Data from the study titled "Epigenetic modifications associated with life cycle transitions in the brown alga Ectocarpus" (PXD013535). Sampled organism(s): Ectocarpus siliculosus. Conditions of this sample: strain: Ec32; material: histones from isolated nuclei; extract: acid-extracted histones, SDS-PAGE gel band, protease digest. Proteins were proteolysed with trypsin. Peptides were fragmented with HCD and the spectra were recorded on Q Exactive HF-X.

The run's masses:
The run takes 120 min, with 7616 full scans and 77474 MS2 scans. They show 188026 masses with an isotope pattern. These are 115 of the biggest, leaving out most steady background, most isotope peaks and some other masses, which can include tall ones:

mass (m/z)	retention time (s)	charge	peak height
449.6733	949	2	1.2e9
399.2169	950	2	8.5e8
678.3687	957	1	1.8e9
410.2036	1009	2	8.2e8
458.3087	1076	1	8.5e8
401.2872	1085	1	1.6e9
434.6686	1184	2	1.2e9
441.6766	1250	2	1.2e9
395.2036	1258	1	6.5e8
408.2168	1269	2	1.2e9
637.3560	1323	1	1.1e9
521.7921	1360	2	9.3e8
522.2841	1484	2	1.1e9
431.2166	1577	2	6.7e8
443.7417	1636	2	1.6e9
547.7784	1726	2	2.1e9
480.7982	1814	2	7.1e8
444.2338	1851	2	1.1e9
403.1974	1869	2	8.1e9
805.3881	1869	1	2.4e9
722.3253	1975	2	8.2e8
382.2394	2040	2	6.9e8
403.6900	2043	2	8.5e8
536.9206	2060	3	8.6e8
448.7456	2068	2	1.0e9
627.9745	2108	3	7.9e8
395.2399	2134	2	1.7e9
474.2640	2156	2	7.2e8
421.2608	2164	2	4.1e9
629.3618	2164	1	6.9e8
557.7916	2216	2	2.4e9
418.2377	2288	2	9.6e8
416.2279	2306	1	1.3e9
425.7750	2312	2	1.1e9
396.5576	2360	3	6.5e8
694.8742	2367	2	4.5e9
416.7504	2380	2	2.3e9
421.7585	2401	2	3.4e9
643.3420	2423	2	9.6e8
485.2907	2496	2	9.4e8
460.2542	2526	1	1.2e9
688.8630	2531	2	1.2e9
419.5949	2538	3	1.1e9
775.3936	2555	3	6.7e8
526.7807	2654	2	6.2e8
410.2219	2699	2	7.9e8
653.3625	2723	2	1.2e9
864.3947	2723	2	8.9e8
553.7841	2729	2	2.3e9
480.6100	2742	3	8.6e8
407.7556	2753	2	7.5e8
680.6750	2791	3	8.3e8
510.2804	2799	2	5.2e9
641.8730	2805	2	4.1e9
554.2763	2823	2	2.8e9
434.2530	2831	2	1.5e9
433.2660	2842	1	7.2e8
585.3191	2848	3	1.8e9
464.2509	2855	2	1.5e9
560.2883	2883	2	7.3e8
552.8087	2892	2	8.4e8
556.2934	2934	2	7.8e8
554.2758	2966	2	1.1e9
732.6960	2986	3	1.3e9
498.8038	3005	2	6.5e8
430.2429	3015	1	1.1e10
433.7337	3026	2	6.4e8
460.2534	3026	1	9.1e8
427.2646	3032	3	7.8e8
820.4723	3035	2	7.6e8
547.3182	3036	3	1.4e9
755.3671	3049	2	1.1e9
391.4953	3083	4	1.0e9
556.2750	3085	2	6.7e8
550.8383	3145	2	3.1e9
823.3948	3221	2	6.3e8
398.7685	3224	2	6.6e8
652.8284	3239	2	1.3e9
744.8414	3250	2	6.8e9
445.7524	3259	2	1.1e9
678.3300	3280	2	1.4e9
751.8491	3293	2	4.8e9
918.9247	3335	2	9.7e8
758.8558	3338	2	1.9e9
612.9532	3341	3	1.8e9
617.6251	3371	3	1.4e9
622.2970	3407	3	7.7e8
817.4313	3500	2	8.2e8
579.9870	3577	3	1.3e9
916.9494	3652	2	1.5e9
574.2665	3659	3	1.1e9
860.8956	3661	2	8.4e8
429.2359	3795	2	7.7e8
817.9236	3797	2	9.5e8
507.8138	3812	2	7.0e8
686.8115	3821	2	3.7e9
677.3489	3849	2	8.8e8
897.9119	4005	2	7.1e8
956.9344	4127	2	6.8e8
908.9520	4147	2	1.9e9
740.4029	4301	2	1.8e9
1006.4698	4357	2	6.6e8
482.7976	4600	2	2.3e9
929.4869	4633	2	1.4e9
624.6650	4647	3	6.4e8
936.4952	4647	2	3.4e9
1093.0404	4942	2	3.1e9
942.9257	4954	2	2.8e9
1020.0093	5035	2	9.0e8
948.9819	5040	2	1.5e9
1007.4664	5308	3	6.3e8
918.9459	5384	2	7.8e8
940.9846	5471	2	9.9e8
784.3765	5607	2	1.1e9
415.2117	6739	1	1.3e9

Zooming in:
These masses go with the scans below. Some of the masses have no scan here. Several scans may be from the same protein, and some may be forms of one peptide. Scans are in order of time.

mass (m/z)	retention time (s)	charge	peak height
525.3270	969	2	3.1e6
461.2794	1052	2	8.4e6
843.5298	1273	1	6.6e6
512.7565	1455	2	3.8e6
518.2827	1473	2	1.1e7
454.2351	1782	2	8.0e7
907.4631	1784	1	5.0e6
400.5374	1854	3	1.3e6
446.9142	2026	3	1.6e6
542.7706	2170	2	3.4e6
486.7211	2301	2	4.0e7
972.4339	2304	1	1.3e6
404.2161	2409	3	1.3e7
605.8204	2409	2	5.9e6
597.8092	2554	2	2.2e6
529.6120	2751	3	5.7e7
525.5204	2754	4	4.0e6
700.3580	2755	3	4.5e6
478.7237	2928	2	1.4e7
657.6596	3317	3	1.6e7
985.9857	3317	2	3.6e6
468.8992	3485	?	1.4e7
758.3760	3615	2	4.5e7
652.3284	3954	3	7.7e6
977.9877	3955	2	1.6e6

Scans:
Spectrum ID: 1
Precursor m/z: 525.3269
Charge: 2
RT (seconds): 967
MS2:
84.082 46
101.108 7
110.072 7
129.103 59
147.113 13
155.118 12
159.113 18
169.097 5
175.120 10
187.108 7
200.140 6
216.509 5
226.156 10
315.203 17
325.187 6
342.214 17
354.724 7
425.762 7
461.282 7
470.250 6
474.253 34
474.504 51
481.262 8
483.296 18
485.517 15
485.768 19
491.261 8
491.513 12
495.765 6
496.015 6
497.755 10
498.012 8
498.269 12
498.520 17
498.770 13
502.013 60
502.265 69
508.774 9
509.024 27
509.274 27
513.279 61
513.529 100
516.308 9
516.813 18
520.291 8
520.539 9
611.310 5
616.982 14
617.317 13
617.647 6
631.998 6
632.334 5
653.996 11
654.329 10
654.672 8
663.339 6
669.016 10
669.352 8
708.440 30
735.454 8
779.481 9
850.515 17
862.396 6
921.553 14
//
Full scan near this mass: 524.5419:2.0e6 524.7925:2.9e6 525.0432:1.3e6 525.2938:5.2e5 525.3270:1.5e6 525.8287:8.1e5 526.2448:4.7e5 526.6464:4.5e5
Fragment assignments: 147.11 is y1, 315.20 is y3, 483.30 is y5, 708.44 is y7, 354.72 is y7²⁺, 779.48 is y8, 850.52 is y9, 425.76 is y9²⁺, 921.55 is y10, 461.28 is y10²⁺, 200.14 is b2, 342.21 is b4, 735.45 is b8, 129.10 is y1-H2O, 325.19 is b4-NH3, 101.11 is a1, 516.81 is precursor-NH3²⁺, 84.08 is immonium K-NH3
Possible peptides:
1) KAAAPKPAPAK (almost certain)

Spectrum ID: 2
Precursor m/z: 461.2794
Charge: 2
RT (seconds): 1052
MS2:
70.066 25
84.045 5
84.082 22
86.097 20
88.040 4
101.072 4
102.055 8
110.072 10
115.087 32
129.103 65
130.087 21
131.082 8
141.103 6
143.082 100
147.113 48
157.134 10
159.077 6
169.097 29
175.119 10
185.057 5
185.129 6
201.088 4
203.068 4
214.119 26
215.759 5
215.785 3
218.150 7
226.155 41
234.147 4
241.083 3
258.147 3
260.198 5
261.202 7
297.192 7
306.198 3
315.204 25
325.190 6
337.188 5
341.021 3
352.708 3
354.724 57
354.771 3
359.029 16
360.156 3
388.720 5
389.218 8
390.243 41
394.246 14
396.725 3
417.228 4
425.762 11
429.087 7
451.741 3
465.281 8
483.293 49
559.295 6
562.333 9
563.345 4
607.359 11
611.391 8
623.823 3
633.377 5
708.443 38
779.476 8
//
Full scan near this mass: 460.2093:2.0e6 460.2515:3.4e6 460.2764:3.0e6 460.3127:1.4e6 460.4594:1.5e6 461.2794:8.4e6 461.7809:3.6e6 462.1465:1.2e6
Against scan 1, the neutral mass is about 128.10 Da lighter. Shared peaks include scan 1's y1, y3, y5, y7, y7²⁺, y8 and y9²⁺. Moved by the same mass: scan 1's b4 to 214.12 (b3 here), b8 to 607.36 (b7 here).
Fragment assignments: 147.11 is y1, 218.15 is y2, 315.20 is y3, 483.29 is y5, 611.39 is y6, 306.20 is y6²⁺, 708.44 is y7, 354.72 is y7²⁺, 779.48 is y8, 390.24 is y8²⁺, 425.76 is y9²⁺, 143.08 is b2, 214.12 is b3, 607.36 is b7, 352.71 is b8²⁺, 129.10 is y1-H2O, 130.09 is y1-NH3, 297.19 is y3-H2O, 115.09 is a2, 141.10 is internal AP-CO, 169.10 is internal AP, 226.16 is internal PK, 337.19 is internal PAPA, 394.25 is internal APKP, 562.33 is internal PKPAPA, 70.07 is immonium P, 84.08 is immonium K-NH3
Possible peptides:
1) AAAPKPAPAK (almost certain)

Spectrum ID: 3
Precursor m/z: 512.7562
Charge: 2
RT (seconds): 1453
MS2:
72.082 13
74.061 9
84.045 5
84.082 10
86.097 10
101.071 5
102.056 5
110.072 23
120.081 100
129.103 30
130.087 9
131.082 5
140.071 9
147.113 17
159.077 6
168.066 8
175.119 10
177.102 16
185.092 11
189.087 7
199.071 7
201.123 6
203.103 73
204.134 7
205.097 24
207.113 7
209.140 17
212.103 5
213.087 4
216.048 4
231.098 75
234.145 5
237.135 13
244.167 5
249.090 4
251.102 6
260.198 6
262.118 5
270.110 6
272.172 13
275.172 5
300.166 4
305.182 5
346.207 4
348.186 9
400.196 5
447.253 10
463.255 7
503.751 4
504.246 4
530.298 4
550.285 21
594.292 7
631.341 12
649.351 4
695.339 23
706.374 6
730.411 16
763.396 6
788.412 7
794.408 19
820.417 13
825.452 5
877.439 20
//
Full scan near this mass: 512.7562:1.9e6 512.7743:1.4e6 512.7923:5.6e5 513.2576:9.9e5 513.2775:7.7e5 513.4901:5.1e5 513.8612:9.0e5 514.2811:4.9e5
Fragment assignments: 147.11 is y1, 305.18 is y3, 463.26 is y5, 550.29 is y6, 649.35 is y7, 706.37 is y8, 763.40 is y9, 820.42 is y10, 877.44 is y11, 205.10 is b2, 262.12 is b3, 129.10 is y1-H2O, 130.09 is y1-NH3, 201.12 is y2-NH3, 631.34 is y7-H2O, 177.10 is a2, 503.75 is precursor-H2O²⁺, 504.25 is precursor-NH3²⁺, 72.08 is immonium V, 74.06 is immonium T, 84.08 is immonium K-NH3, 120.08 is immonium F
Possible peptides:
1) FGGGGVSGTSAK (almost certain)

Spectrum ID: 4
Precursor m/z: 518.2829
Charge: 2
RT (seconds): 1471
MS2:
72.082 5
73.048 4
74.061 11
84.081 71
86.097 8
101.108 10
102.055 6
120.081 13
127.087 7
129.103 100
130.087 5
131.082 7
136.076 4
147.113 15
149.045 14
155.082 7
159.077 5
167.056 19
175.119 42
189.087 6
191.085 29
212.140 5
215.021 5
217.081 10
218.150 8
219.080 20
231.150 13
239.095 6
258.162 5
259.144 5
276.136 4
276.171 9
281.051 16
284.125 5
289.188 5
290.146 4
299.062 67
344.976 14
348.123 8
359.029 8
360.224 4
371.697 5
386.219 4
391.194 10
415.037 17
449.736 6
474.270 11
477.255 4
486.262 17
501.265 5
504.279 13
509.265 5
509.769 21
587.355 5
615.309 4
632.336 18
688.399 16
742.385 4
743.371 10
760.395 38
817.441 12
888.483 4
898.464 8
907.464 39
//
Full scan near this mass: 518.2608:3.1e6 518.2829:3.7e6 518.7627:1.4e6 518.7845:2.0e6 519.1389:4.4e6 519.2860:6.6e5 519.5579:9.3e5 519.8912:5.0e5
Fragment assignments: 175.12 is y1, 290.15 is y2, 391.19 is y3, 504.28 is y4, 632.34 is y5, 760.40 is y6, 907.46 is y7, 276.17 is b2, 486.26 is y4-H2O, 615.31 is y5-NH3, 742.39 is y6-H2O, 743.37 is y6-NH3, 371.70 is y6-H2O²⁺, 258.16 is b2-H2O, 259.14 is b2-NH3, 386.22 is b3-H2O, 101.11 is a1, 509.77 is precursor-NH3²⁺, 74.06 is immonium T, 84.08 is immonium K-NH3, 86.10 is immonium L/I, 120.08 is immonium F
Possible peptides:
1) KFQQLTDR (almost certain)

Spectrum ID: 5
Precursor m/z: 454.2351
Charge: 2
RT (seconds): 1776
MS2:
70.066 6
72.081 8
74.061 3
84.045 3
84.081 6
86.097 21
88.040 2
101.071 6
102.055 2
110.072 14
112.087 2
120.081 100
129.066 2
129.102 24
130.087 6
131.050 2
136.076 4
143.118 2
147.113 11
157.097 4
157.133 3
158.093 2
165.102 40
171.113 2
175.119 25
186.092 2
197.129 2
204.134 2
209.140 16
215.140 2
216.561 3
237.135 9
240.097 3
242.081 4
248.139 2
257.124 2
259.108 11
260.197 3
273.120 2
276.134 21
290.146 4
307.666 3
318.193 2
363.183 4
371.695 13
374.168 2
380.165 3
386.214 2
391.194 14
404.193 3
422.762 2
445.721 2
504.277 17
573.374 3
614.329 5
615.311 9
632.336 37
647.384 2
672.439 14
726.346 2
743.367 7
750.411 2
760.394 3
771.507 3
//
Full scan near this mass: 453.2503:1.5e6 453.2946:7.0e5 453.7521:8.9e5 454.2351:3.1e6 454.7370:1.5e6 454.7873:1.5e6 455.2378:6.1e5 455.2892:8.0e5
Compared with scan 4, the neutral mass is about 128.10 Da lighter. Shared peaks include scan 4's y1, y2, y3, y4, y5 and y6.
Fragment assignments: 175.12 is y1, 290.15 is y2, 391.19 is y3, 504.28 is y4, 632.34 is y5, 760.39 is y6, 276.13 is b2, 404.19 is b3, 158.09 is y1-NH3, 273.12 is y2-NH3, 374.17 is y3-NH3, 614.33 is y5-H2O, 615.31 is y5-NH3, 307.67 is y5-H2O²⁺, 743.37 is y6-NH3, 371.70 is y6-H2O²⁺, 259.11 is b2-NH3, 248.14 is a2, 445.72 is precursor-NH3²⁺, 197.13 is internal LT-H2O, 215.14 is internal LT, 257.12 is internal QQ, 74.06 is immonium T, 84.05 is immonium Q-NH3, 86.10 is immonium L/I, 88.04 is immonium D, 101.07 is immonium Q, 112.09 is immonium R-NH3, 120.08 is immonium F
Possible peptides:
1) FQQLTDR (almost certain)

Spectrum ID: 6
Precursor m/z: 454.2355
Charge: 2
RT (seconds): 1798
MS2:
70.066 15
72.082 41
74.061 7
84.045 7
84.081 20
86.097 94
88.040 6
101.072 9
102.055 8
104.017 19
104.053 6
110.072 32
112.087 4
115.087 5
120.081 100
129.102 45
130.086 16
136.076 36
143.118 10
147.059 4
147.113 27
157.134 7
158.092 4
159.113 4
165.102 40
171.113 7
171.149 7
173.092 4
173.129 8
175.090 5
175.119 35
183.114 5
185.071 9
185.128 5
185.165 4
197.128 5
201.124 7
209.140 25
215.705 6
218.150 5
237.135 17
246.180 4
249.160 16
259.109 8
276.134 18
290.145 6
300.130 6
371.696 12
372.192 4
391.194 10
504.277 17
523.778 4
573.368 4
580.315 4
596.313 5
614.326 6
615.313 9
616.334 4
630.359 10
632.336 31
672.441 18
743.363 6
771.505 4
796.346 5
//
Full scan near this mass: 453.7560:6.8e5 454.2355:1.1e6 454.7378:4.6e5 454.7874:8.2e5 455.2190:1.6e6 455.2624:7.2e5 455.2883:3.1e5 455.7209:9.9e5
Same precursor as scan 5 and at about the same time. Shared peaks include scan 5's b2, y1, y2, y3, y4 and y5.
Fragment assignments: 175.12 is y1, 290.15 is y2, 391.19 is y3, 504.28 is y4, 632.34 is y5, 276.13 is b2, 158.09 is y1-NH3, 614.33 is y5-H2O, 615.31 is y5-NH3, 743.36 is y6-NH3, 371.70 is y6-H2O²⁺, 372.19 is y6-NH3²⁺, 259.11 is b2-NH3, 74.06 is immonium T, 84.05 is immonium Q-NH3, 86.10 is immonium L/I, 88.04 is immonium D, 101.07 is immonium Q, 112.09 is immonium R-NH3, 120.08 is immonium F
Possible peptides:
1) FQQLTDR (almost certain)

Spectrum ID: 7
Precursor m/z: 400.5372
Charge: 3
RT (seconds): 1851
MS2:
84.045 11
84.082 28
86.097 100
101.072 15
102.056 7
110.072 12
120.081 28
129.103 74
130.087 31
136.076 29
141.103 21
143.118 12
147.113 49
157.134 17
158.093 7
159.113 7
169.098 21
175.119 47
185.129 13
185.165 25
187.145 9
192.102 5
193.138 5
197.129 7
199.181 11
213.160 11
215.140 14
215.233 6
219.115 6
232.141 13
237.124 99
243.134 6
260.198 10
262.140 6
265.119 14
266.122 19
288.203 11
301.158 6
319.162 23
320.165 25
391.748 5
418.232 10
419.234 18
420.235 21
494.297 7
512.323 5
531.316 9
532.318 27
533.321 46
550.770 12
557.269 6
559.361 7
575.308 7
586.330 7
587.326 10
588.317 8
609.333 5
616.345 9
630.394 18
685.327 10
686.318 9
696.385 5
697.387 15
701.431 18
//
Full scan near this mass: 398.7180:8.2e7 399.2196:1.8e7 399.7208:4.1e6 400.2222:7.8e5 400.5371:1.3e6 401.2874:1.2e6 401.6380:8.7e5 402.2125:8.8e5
Fragment assignments: 147.11 is y1, 260.20 is y2, 494.30 is y4, 550.77 is y9²⁺, 129.10 is y1-H2O, 130.09 is y1-NH3, 84.08 is immonium K-NH3, 86.10 is immonium L/I, 120.08 is immonium F
Possible peptides:
1) VKTM[Oxidation]DDSFLK (highly likely)

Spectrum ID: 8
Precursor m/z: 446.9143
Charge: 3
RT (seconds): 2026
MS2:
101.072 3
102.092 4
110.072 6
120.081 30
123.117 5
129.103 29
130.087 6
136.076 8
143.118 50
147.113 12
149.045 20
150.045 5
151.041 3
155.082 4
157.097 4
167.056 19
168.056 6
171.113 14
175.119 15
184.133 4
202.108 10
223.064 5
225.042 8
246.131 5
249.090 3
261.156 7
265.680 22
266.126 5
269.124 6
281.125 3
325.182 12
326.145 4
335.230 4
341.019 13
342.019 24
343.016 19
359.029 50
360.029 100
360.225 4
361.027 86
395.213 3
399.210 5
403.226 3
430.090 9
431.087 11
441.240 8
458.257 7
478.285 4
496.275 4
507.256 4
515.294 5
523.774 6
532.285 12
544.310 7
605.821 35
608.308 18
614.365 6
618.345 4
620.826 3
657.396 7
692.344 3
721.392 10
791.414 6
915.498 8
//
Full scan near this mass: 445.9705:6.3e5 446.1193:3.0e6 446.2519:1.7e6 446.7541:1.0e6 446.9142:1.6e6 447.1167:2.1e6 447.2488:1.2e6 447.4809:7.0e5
Fragment assignments: 175.12 is y1, 478.29 is y3, 605.82 is y9²⁺, 532.29 is b4, 523.77 is y8-NH3²⁺, 441.24 is precursor-NH3³⁺, 101.07 is immonium Q, 120.08 is immonium F
Possible peptides:
1) KFQQLTDRFR (highly likely)
Likely interfering peptide: GLITM[Oxidation]VNK (2+, m/z 446.25): 147.11 is y1, 171.11 is b2, 261.16 is y2, 360.23 is y3, 507.26 is y4, 608.31 is y5, 721.39 is y6

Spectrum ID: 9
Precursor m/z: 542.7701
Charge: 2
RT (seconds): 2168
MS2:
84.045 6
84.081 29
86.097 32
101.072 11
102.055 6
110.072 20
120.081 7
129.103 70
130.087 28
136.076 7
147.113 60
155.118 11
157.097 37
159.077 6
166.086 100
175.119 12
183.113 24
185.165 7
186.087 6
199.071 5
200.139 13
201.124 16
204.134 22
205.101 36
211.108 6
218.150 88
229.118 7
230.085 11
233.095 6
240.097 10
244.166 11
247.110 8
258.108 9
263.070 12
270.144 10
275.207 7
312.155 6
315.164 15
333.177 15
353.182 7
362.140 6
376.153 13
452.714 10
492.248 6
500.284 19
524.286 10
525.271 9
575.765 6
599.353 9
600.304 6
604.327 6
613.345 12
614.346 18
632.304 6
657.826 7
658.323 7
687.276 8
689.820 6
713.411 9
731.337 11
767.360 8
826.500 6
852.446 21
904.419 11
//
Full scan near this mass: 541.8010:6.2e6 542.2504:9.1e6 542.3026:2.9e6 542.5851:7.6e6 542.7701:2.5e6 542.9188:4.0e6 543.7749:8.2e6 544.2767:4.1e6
Fragment assignments: 147.11 is y1, 275.21 is y2, 852.45 is y7, 492.25 is y8²⁺, 233.10 is b2, 129.10 is y1-H2O, 130.09 is y1-NH3, 205.10 is a2, 84.08 is immonium K-NH3, 86.10 is immonium L/I, 120.08 is immonium F
Possible peptides:
1) TMDDSFLKK (almost certain)

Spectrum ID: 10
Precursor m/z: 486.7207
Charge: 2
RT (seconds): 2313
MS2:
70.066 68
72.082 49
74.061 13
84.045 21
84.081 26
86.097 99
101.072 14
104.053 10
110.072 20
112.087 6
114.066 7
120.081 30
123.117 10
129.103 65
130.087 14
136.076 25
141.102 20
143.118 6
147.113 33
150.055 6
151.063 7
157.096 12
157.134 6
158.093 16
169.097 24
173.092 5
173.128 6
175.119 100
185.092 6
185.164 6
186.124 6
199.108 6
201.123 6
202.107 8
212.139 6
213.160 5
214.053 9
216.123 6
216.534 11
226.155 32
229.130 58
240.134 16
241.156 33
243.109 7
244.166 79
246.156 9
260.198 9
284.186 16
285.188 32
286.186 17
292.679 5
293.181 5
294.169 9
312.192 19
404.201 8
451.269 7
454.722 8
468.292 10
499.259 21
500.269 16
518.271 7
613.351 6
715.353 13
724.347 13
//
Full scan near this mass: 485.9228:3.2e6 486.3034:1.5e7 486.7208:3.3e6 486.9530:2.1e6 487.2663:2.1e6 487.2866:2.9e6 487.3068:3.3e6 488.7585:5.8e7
Fragment assignments: 147.11 is y1, 260.20 is y2, 724.35 is y6, 129.10 is y1-H2O, 130.09 is y1-NH3, 185.09 is b2-CH4SO, 74.06 is a1, 454.72 is precursor-CH4SO²⁺, 84.08 is immonium K-NH3, 86.10 is immonium L/I, 104.05 is immonium M, 120.08 is immonium F
Possible peptides:
1) TM[Oxidation]DDSFLK (highly likely)

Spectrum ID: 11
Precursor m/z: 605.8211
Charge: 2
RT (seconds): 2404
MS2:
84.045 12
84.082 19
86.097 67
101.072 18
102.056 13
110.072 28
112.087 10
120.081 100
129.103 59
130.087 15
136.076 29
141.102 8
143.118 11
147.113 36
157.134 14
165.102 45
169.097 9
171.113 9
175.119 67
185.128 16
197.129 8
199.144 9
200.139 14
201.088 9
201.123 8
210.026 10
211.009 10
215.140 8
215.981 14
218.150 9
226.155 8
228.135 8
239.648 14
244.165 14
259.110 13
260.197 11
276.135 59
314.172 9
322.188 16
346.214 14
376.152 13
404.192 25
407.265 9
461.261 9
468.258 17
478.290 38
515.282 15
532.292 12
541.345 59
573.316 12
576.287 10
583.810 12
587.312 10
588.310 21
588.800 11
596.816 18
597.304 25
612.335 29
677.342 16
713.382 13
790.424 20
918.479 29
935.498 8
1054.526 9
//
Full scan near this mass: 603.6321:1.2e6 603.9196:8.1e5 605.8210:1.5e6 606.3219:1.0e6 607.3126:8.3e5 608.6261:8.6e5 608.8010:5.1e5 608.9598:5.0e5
Relative to scan 8, this peptide measures about 128.09 Da lighter. The peaks in common include that scan's y1 and y3. Shifted by that mass: that scan's b4 to 404.19 (b3 here).
Fragment assignments: 175.12 is y1, 322.19 is y2, 478.29 is y3, 468.26 is y7²⁺, 532.29 is y8²⁺, 276.14 is b2, 404.19 is b3, 461.26 is y3-NH3, 576.29 is y4-NH3, 677.34 is y5-NH3, 790.42 is y6-NH3, 918.48 is y7-NH3, 259.11 is b2-NH3, 596.82 is precursor-H2O²⁺, 597.30 is precursor-NH3²⁺, 197.13 is internal LT-H2O, 215.14 is internal LT, 84.05 is immonium Q-NH3, 86.10 is immonium L/I, 101.07 is immonium Q, 112.09 is immonium R-NH3, 120.08 is immonium F
Possible peptides:
1) FQQLTDRFR (almost certain)

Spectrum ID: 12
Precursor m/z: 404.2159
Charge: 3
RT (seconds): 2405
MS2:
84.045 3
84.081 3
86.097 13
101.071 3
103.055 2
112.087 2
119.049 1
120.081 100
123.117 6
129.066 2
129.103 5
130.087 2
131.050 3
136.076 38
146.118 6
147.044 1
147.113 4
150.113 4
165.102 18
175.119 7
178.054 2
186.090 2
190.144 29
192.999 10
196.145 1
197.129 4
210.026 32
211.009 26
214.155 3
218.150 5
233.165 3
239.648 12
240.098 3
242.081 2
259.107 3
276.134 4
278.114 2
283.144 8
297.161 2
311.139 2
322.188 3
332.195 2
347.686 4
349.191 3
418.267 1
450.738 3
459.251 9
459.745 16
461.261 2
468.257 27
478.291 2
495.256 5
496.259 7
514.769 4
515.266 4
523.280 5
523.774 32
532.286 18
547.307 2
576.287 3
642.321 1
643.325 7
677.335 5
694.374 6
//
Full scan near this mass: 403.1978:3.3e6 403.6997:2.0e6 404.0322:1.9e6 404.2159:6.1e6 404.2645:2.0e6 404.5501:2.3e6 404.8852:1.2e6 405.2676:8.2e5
Same neutral mass as scan 11, in a different charge state and at about the same time. The peaks in common include scan 11's b2, y1, y2, y3, y7²⁺ and y8²⁺.
Fragment assignments: 175.12 is y1, 322.19 is y2, 478.29 is y3, 239.65 is y3²⁺, 297.16 is y4²⁺, 347.69 is y5²⁺, 468.26 is y7²⁺, 532.29 is y8²⁺, 276.13 is b2, 461.26 is y3-NH3, 576.29 is y4-NH3, 677.34 is y5-NH3, 459.25 is y7-H2O²⁺, 459.75 is y7-NH3²⁺, 523.28 is y8-H2O²⁺, 523.77 is y8-NH3²⁺, 259.11 is b2-NH3, 84.05 is immonium Q-NH3, 86.10 is immonium L/I, 101.07 is immonium Q, 112.09 is immonium R-NH3, 120.08 is immonium F
Possible peptides:
1) FQQLTDRFR (almost certain)

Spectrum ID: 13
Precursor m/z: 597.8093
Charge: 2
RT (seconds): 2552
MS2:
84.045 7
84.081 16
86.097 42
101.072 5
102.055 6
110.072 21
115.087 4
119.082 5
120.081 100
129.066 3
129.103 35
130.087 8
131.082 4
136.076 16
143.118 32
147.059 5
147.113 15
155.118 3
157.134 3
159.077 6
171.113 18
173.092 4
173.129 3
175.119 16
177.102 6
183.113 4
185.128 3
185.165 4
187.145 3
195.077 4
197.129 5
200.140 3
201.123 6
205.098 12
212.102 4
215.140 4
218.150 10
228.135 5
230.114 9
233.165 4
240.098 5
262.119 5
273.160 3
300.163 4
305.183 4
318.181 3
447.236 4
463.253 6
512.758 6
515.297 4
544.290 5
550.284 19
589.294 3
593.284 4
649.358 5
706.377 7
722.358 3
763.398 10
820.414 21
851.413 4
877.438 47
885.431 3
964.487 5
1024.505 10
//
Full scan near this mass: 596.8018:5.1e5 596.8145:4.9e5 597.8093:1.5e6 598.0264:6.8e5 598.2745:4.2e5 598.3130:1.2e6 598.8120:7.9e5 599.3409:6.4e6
Compared with scan 3, this peptide measures about 170.11 Da heavier. The peaks in common include scan 3's y3, y5, y6, y7, y8, y9, y10 and y11.
Fragment assignments: 147.11 is y1, 218.15 is y2, 305.18 is y3, 463.25 is y5, 550.28 is y6, 649.36 is y7, 706.38 is y8, 763.40 is y9, 820.41 is y10, 877.44 is y11, 1024.51 is y12, 512.76 is y12²⁺, 171.11 is b2, 318.18 is b3, 129.10 is y1-H2O, 130.09 is y1-NH3, 200.14 is y2-H2O, 201.12 is y2-NH3, 143.12 is a2, 589.29 is precursor-NH3²⁺, 131.08 is internal GT-CO, 159.08 is internal GT, 177.10 is internal FG-CO, 205.10 is internal FG, 262.12 is internal FGG, 84.08 is immonium K-NH3, 86.10 is immonium L/I, 120.08 is immonium F
Possible peptides:
1) GLFGGGGVSGTSAK (almost certain)

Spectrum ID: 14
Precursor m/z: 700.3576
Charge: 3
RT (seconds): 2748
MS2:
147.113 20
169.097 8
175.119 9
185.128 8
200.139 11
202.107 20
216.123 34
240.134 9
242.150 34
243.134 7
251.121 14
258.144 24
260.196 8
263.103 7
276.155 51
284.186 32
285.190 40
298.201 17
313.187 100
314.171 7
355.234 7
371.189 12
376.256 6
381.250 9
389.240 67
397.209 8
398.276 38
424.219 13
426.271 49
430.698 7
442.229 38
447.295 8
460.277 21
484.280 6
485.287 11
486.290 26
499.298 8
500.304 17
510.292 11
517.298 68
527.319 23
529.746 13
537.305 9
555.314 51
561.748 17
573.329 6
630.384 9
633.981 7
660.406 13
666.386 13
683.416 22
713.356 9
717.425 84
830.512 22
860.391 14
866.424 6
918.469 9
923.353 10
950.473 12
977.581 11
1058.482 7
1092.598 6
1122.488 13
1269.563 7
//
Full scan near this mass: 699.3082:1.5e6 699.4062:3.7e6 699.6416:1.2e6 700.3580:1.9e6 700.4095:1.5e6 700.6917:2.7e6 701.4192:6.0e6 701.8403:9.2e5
Fragment assignments: 147.11 is y1, 376.26 is y3, 447.30 is y4, 660.41 is y7, 717.43 is y8, 830.51 is y9, 977.58 is y10, 1092.60 is y11, 866.42 is y18²⁺, 950.47 is y20²⁺, 633.98 is y20³⁺, 200.14 is b2, 713.36 is b9, 860.39 is b10, 430.70 is b10²⁺, 1122.49 is b12, 561.75 is b12²⁺, 1269.56 is b13, 918.47 is y20-CH4SO²⁺, 240.13 is internal APA
Possible peptides:
1) KAPASSGGGM[Oxidation]FDFLGGGVATKK (almost certain)

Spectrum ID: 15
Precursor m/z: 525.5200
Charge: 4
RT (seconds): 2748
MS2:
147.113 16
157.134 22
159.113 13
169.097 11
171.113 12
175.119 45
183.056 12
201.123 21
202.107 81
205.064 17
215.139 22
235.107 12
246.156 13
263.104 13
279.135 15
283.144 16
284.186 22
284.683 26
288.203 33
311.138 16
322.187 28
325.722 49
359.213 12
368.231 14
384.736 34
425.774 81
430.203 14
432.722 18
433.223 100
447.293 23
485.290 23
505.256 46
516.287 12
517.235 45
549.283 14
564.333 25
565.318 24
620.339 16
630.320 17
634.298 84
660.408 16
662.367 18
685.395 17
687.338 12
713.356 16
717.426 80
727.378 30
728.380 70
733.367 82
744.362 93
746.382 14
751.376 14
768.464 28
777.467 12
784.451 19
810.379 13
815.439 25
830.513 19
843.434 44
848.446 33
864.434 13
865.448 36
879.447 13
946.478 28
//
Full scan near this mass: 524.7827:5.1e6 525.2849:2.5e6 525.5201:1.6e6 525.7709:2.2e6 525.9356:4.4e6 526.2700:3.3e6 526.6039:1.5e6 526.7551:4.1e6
Same neutral mass as scan 14, in a different charge state and at about the same time. Recurring here: that scan's b9, y1, y4, y7, y8 and y9.
Fragment assignments: 147.11 is y1, 447.29 is y4, 660.41 is y7, 717.43 is y8, 359.21 is y8²⁺, 830.51 is y9, 620.34 is y12²⁺, 368.23 is b4, 713.36 is b9, 322.19 is y7-NH3²⁺
Possible peptides:
1) KAPASSGGGM[Oxidation]FDFLGGGVATKK (highly likely)

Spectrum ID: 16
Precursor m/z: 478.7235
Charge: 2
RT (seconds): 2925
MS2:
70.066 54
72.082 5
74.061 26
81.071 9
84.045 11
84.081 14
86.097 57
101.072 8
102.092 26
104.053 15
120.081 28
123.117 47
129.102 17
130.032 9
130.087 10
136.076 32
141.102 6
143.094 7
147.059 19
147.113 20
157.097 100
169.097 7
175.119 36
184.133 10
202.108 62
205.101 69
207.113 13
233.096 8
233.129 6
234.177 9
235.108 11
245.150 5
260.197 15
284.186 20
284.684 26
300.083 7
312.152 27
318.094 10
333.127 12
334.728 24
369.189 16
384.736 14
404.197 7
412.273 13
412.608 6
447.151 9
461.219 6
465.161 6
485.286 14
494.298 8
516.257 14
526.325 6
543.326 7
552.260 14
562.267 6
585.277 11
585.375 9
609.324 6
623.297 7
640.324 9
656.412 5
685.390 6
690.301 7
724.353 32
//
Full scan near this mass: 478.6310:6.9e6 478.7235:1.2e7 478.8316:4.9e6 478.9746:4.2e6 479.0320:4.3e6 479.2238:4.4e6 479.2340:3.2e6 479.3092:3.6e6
Against scan 10, this peptide measures about 15.99 Da lighter. Shared peaks include scan 10's y1, y2 and y6.
Fragment assignments: 147.11 is y1, 260.20 is y2, 494.30 is y4, 609.32 is y5, 724.35 is y6, 233.10 is b2, 129.10 is y1-H2O, 130.09 is y1-NH3, 74.06 is a1, 205.10 is a2, 300.08 is internal DDS-H2O, 318.09 is internal DDS, 465.16 is internal DDSF, 84.08 is immonium K-NH3, 86.10 is immonium L/I, 104.05 is immonium M, 120.08 is immonium F
Possible peptides:
1) TMDDSFLK (almost certain)

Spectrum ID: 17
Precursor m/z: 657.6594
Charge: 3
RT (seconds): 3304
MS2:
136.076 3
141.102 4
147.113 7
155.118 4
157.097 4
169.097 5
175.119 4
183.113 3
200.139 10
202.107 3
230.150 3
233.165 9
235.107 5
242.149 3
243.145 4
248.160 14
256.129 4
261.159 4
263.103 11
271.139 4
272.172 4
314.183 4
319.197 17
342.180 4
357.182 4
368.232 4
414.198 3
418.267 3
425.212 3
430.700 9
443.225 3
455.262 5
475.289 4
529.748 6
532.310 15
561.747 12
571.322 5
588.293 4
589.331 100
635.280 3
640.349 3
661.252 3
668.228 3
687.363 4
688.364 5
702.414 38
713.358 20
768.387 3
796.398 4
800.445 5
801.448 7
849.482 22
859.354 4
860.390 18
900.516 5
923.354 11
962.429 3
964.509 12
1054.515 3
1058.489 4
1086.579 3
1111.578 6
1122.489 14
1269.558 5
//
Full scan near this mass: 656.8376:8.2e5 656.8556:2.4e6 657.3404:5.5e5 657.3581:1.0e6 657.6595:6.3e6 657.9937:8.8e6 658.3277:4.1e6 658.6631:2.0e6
Relative to scan 15, the neutral mass is about 128.09 Da lighter. Recurring here: that scan's b4, b9 and y1. Shifted by that mass: scan 15's y4 to 319.20 (y3 here), y7 to 532.31 (y6 here), y8 to 589.33 (y7 here), y9 to 702.41 (y8 here).
Fragment assignments: 147.11 is y1, 248.16 is y2, 319.20 is y3, 418.27 is y4, 475.29 is y5, 532.31 is y6, 589.33 is y7, 702.41 is y8, 849.48 is y9, 964.51 is y10, 1111.58 is y11, 200.14 is b2, 368.23 is b4, 455.26 is b5, 713.36 is b9, 357.18 is b9²⁺, 860.39 is b10, 430.70 is b10²⁺, 1122.49 is b12, 561.75 is b12²⁺, 1269.56 is b13, 635.28 is b13²⁺, 230.15 is y2-H2O, 571.32 is y7-H2O, 183.11 is b2-NH3, 796.40 is b10-CH4SO, 1058.49 is b12-CH4SO, 141.10 is internal AP-CO, 169.10 is internal AP, 233.17 is internal FL-CO, 235.11 is internal FD-CO, 256.13 is internal PAS, 261.16 is internal FL, 263.10 is internal FD, 271.14 is internal GGGV
Possible peptides:
1) KAPASSGGGM[Oxidation]FDFLGGGVATK (almost certain)
Likely interfering peptide: VGAGEVLVC[Carbamidomethyl]GVPR (2+, m/z 656.86): 157.10 is b2, 175.12 is y1, 272.17 is y2, 414.20 is b5, 588.29 is y5, 687.36 is y6, 800.45 is y7

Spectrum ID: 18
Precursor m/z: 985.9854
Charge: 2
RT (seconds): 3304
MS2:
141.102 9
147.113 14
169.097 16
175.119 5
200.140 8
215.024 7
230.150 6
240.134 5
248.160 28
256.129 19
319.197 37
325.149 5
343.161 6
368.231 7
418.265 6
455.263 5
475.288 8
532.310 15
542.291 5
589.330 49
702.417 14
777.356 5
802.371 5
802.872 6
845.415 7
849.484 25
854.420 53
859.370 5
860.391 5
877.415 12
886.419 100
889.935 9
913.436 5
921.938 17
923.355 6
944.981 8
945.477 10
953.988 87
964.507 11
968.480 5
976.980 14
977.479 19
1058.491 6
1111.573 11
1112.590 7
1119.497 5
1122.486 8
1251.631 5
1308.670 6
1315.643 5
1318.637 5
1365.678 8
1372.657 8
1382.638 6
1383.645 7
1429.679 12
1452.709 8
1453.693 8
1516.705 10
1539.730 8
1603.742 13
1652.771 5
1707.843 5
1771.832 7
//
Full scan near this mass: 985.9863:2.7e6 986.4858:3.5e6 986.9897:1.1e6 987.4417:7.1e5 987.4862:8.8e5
The same neutral mass as scan 17, at another charge and at about the same time. Recurring here: that scan's y4, y5, y6, y7, y8, y9, y10 and y11.
Fragment assignments: 147.11 is y1, 248.16 is y2, 319.20 is y3, 418.27 is y4, 475.29 is y5, 532.31 is y6, 589.33 is y7, 702.42 is y8, 849.48 is y9, 964.51 is y10, 1111.57 is y11, 1315.64 is y13, 1372.66 is y14, 1429.68 is y15, 1516.71 is y16, 1603.74 is y17, 802.37 is y17²⁺, 1771.83 is y19, 886.42 is y19²⁺, 921.94 is y20²⁺, 200.14 is b2, 368.23 is b4, 455.26 is b5, 542.29 is b6, 860.39 is b10, 1122.49 is b12, 1382.64 is b14, 777.36 is b17²⁺, 1652.77 is b18, 230.15 is y2-H2O, 1251.63 is y13-CH4SO, 1365.68 is y15-CH4SO, 1452.71 is y16-CH4SO, 1707.84 is y19-CH4SO, 854.42 is y19-CH4SO²⁺, 877.42 is y19-H2O²⁺, 889.94 is y20-CH4SO²⁺, 1058.49 is b12-CH4SO, 1318.64 is b14-CH4SO, 953.99 is precursor-CH4SO²⁺, 976.98 is precursor-H2O²⁺, 977.48 is precursor-NH3²⁺, 141.10 is internal AP-CO, 169.10 is internal AP, 240.13 is internal APA, 256.13 is internal PAS, 343.16 is internal PASS, 802.87 is y17²⁺ isotope, 1383.65 is b14 isotope
Possible peptides:
1) KAPASSGGGM[Oxidation]FDFLGGGVATK (almost certain)

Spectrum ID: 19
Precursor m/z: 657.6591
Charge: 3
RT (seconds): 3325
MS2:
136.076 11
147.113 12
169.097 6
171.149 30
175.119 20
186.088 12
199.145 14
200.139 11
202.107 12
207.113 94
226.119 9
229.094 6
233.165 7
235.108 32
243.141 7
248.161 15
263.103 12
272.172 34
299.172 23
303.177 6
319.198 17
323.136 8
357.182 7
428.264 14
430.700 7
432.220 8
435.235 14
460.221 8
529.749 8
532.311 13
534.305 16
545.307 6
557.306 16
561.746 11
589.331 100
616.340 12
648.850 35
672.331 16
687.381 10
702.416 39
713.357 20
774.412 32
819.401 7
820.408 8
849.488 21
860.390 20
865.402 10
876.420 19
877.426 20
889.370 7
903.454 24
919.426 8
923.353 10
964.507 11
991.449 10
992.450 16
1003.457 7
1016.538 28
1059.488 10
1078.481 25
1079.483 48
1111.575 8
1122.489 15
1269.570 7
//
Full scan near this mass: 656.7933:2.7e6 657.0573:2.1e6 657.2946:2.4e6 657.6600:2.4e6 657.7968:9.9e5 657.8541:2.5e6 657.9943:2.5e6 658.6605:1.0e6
The same neutral mass as scan 18, at another charge and at about the same time. Recurring here: scan 18's y2, y3, y6, y7, y8, y9, y10 and y11.
Fragment assignments: 147.11 is y1, 248.16 is y2, 319.20 is y3, 532.31 is y6, 589.33 is y7, 702.42 is y8, 849.49 is y9, 964.51 is y10, 1111.58 is y11, 200.14 is b2, 713.36 is b9, 357.18 is b9²⁺, 860.39 is b10, 430.70 is b10²⁺, 1122.49 is b12, 561.75 is b12²⁺, 1269.57 is b13
Possible peptides:
1) KAPASSGGGM[Oxidation]FDFLGGGVATK (almost certain)
Likely interfering peptide: QGILESAAIEAGR (2+, m/z 657.85): 175.12 is y1, 186.09 is b2, 299.17 is b3, 303.18 is y3, 432.22 is y4, 545.31 is y5, 616.34 is y6, 687.38 is y7, 774.41 is y8, 903.45 is y9, 1016.54 is y10

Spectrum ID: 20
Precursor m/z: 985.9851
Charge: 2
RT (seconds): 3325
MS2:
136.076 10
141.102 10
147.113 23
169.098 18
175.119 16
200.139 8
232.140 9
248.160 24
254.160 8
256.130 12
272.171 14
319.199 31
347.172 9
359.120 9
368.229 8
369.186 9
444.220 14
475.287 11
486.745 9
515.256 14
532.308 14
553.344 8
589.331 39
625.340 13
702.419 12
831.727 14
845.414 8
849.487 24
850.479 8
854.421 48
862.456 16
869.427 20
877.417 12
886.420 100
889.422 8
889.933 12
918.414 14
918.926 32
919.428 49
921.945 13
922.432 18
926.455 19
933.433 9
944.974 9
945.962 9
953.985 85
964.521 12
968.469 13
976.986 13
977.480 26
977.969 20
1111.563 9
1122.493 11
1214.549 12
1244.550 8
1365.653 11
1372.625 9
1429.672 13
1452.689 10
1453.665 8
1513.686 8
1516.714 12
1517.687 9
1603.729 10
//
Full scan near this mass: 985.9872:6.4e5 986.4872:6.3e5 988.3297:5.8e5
The same neutral mass as scan 19, at another charge and at about the same time. Shared peaks include that scan's y2, y3, y6, y7, y8, y9, y10 and y11.
Fragment assignments: 147.11 is y1, 248.16 is y2, 319.20 is y3, 475.29 is y5, 532.31 is y6, 589.33 is y7, 702.42 is y8, 849.49 is y9, 964.52 is y10, 1111.56 is y11, 1429.67 is y15, 1516.71 is y16, 1603.73 is y17, 886.42 is y19²⁺, 921.95 is y20²⁺, 200.14 is b2, 368.23 is b4, 1122.49 is b12, 854.42 is y19-CH4SO²⁺, 877.42 is y19-H2O²⁺, 889.93 is y20-CH4SO²⁺, 953.99 is precursor-CH4SO²⁺, 976.99 is precursor-H2O²⁺, 977.48 is precursor-NH3²⁺, 256.13 is internal PAS
Possible peptides:
1) KAPASSGGGM[Oxidation]FDFLGGGVATK (almost certain)

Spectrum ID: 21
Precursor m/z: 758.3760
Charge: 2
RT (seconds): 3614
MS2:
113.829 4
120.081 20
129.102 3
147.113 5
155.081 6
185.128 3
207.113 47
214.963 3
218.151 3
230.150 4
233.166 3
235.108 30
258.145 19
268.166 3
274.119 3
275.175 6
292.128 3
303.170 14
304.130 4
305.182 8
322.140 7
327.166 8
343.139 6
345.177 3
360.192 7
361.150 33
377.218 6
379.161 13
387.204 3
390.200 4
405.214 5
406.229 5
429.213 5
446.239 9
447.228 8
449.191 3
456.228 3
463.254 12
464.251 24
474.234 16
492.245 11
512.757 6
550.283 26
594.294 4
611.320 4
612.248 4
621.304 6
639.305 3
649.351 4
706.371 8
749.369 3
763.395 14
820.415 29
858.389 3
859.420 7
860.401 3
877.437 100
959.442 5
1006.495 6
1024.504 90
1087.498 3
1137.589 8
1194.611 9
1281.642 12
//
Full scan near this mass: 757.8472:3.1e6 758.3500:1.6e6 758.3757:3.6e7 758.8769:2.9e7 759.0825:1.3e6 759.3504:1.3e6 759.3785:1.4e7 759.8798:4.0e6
Compared with scan 13, this peptide measures about 321.13 Da heavier. The peaks in common include scan 13's y6, y7, y8, y9, y10, y11, y12 and y12²⁺. Moved by the same mass: that scan's b2 to 492.25 (b5 here).
Fragment assignments: 147.11 is y1, 218.15 is y2, 305.18 is y3, 406.23 is y4, 463.25 is y5, 550.28 is y6, 649.35 is y7, 706.37 is y8, 763.40 is y9, 820.42 is y10, 877.44 is y11, 1024.50 is y12, 512.76 is y12²⁺, 1137.59 is y13, 1194.61 is y14, 1281.64 is y15, 235.11 is b2, 322.14 is b3, 379.16 is b4, 492.25 is b5, 129.10 is y1-H2O, 345.18 is y8-NH3²⁺, 859.42 is y11-H2O, 1006.50 is y12-H2O, 304.13 is b3-H2O, 361.15 is b4-H2O, 474.23 is b5-H2O, 621.30 is b6-H2O, 207.11 is a2, 464.25 is a5, 749.37 is precursor-H2O²⁺, 258.15 is internal SGL, 274.12 is internal FSG-H2O, 292.13 is internal FSG, 405.21 is internal FSGL, 120.08 is immonium F
Possible peptides:
1) SFSGLFGGGGVSGTSAK (almost certain)

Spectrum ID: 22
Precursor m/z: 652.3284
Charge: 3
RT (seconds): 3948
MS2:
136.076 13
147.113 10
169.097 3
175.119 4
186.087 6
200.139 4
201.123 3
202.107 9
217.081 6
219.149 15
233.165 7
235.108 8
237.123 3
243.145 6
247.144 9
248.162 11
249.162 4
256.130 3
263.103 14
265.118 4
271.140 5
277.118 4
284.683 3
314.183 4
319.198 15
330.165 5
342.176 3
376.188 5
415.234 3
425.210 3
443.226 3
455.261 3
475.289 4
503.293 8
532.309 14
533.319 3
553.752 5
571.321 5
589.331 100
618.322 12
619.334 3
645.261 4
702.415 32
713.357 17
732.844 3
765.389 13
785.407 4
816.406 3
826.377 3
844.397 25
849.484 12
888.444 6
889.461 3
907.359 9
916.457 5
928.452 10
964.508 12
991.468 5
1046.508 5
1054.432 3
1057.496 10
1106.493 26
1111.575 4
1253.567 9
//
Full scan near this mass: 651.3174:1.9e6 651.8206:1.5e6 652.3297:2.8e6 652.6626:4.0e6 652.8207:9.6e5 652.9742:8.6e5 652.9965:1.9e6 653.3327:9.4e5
Against scan 19, the neutral mass is about 15.99 Da lighter. Recurring here: scan 19's y2, y3, y6, y7, y8, y9, y10 and y11. Moved by the same mass, divided by the ion's charge: that scan's b10 to 844.40, b12 to 1106.49, b12²⁺ to 553.75, b13 to 1253.57.
Fragment assignments: 147.11 is y1, 248.16 is y2, 319.20 is y3, 475.29 is y5, 532.31 is y6, 589.33 is y7, 702.42 is y8, 849.48 is y9, 964.51 is y10, 1111.58 is y11, 200.14 is b2, 455.26 is b5, 713.36 is b9, 844.40 is b10, 991.47 is b11, 1106.49 is b12, 553.75 is b12²⁺, 1253.57 is b13, 201.12 is y4-NH3²⁺, 571.32 is y7-H2O, 816.41 is a10, 169.10 is internal AP, 235.11 is internal FD-CO, 256.13 is internal PAS, 263.10 is internal FD, 271.14 is internal GGGV, 376.19 is internal DFL
Possible peptides:
1) KAPASSGGGMFDFLGGGVATK (almost certain)

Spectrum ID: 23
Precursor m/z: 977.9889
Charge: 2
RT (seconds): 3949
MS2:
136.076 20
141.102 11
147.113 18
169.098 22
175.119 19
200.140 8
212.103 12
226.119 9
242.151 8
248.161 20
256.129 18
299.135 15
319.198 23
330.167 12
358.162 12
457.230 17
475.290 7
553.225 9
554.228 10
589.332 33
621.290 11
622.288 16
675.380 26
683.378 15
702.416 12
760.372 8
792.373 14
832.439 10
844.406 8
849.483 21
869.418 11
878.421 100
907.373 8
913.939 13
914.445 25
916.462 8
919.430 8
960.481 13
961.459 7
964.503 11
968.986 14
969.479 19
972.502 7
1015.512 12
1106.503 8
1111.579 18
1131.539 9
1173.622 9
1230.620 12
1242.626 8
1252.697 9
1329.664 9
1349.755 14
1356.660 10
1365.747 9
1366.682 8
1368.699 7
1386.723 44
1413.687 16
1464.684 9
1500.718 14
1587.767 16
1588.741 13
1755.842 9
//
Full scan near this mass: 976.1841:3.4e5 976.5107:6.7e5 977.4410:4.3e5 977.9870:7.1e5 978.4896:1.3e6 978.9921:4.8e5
Same neutral mass as scan 22, in a different charge state and at about the same time. Shared peaks include that scan's y2, y3, y5, y7, y8, y9, y10 and y11.
Fragment assignments: 147.11 is y1, 248.16 is y2, 319.20 is y3, 475.29 is y5, 589.33 is y7, 702.42 is y8, 849.48 is y9, 964.50 is y10, 1111.58 is y11, 1242.63 is y12, 1356.66 is y14, 1413.69 is y15, 1500.72 is y16, 1587.77 is y17, 1755.84 is y19, 878.42 is y19²⁺, 913.94 is y20²⁺, 200.14 is b2, 844.41 is b10, 1106.50 is b12, 869.42 is y19-H2O²⁺, 968.99 is precursor-H2O²⁺, 969.48 is precursor-NH3²⁺, 141.10 is internal AP-CO, 169.10 is internal AP, 256.13 is internal PAS, 914.45 is y20²⁺ isotope
Possible peptides:
1) KAPASSGGGMFDFLGGGVATK (almost certain)

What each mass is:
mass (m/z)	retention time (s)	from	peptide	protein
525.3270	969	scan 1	KAAAPKPAPAK	ZNF598/HEL2 PAH domain-containing protein (D7G5E7)
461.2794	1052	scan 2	AAAPKPAPAK	ZNF598/HEL2 PAH domain-containing protein (D7G5E7)
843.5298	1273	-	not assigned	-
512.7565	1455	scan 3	FGGGGVSGTSAK	ZNF598/HEL2 PAH domain-containing protein (D7G5E7)
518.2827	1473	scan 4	KFQQLTDR	ZNF598/HEL2 PAH domain-containing protein (D7G5E7)
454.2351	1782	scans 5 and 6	FQQLTDR	ZNF598/HEL2 PAH domain-containing protein (D7G5E7)
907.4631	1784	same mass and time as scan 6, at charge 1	FQQLTDR	ZNF598/HEL2 PAH domain-containing protein (D7G5E7)
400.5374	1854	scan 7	VKTM[Oxidation]DDSFLK	ZNF598/HEL2 PAH domain-containing protein (D7G5E7)
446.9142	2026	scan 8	KFQQLTDRFR	ZNF598/HEL2 PAH domain-containing protein (D7G5E7)
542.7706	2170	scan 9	TMDDSFLKK	ZNF598/HEL2 PAH domain-containing protein (D7G5E7)
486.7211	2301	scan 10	TM[Oxidation]DDSFLK	ZNF598/HEL2 PAH domain-containing protein (D7G5E7)
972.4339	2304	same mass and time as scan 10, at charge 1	TM[Oxidation]DDSFLK	ZNF598/HEL2 PAH domain-containing protein (D7G5E7)
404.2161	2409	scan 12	FQQLTDRFR	ZNF598/HEL2 PAH domain-containing protein (D7G5E7)
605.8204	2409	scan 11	FQQLTDRFR	ZNF598/HEL2 PAH domain-containing protein (D7G5E7)
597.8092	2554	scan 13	GLFGGGGVSGTSAK	ZNF598/HEL2 PAH domain-containing protein (D7G5E7)
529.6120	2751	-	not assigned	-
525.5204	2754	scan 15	KAPASSGGGM[Oxidation]FDFLGGGVATKK	ZNF598/HEL2 PAH domain-containing protein (D7G5E7)
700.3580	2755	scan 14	KAPASSGGGM[Oxidation]FDFLGGGVATKK	ZNF598/HEL2 PAH domain-containing protein (D7G5E7)
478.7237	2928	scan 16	TMDDSFLK	ZNF598/HEL2 PAH domain-containing protein (D7G5E7)
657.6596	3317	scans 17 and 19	KAPASSGGGM[Oxidation]FDFLGGGVATK	ZNF598/HEL2 PAH domain-containing protein (D7G5E7)
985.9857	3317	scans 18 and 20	KAPASSGGGM[Oxidation]FDFLGGGVATK	ZNF598/HEL2 PAH domain-containing protein (D7G5E7)
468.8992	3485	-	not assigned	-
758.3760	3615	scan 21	SFSGLFGGGGVSGTSAK	ZNF598/HEL2 PAH domain-containing protein (D7G5E7)
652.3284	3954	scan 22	KAPASSGGGMFDFLGGGVATK	ZNF598/HEL2 PAH domain-containing protein (D7G5E7)
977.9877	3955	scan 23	KAPASSGGGMFDFLGGGVATK	ZNF598/HEL2 PAH domain-containing protein (D7G5E7)

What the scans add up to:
- Scans 1, 2, 3, 4, 5, 6, 7, 8, 9, 10, 11, 12, 13, 14, 15, 16, 17, 18, 19, 20, 21, 22 and 23: 14 peptides of ZNF598/HEL2 PAH domain-containing protein (Esi_0638_0005, D7G5E7). These scans cover residues 694-726, 746-762, 784-794 and 808-817 of its 1003 residues.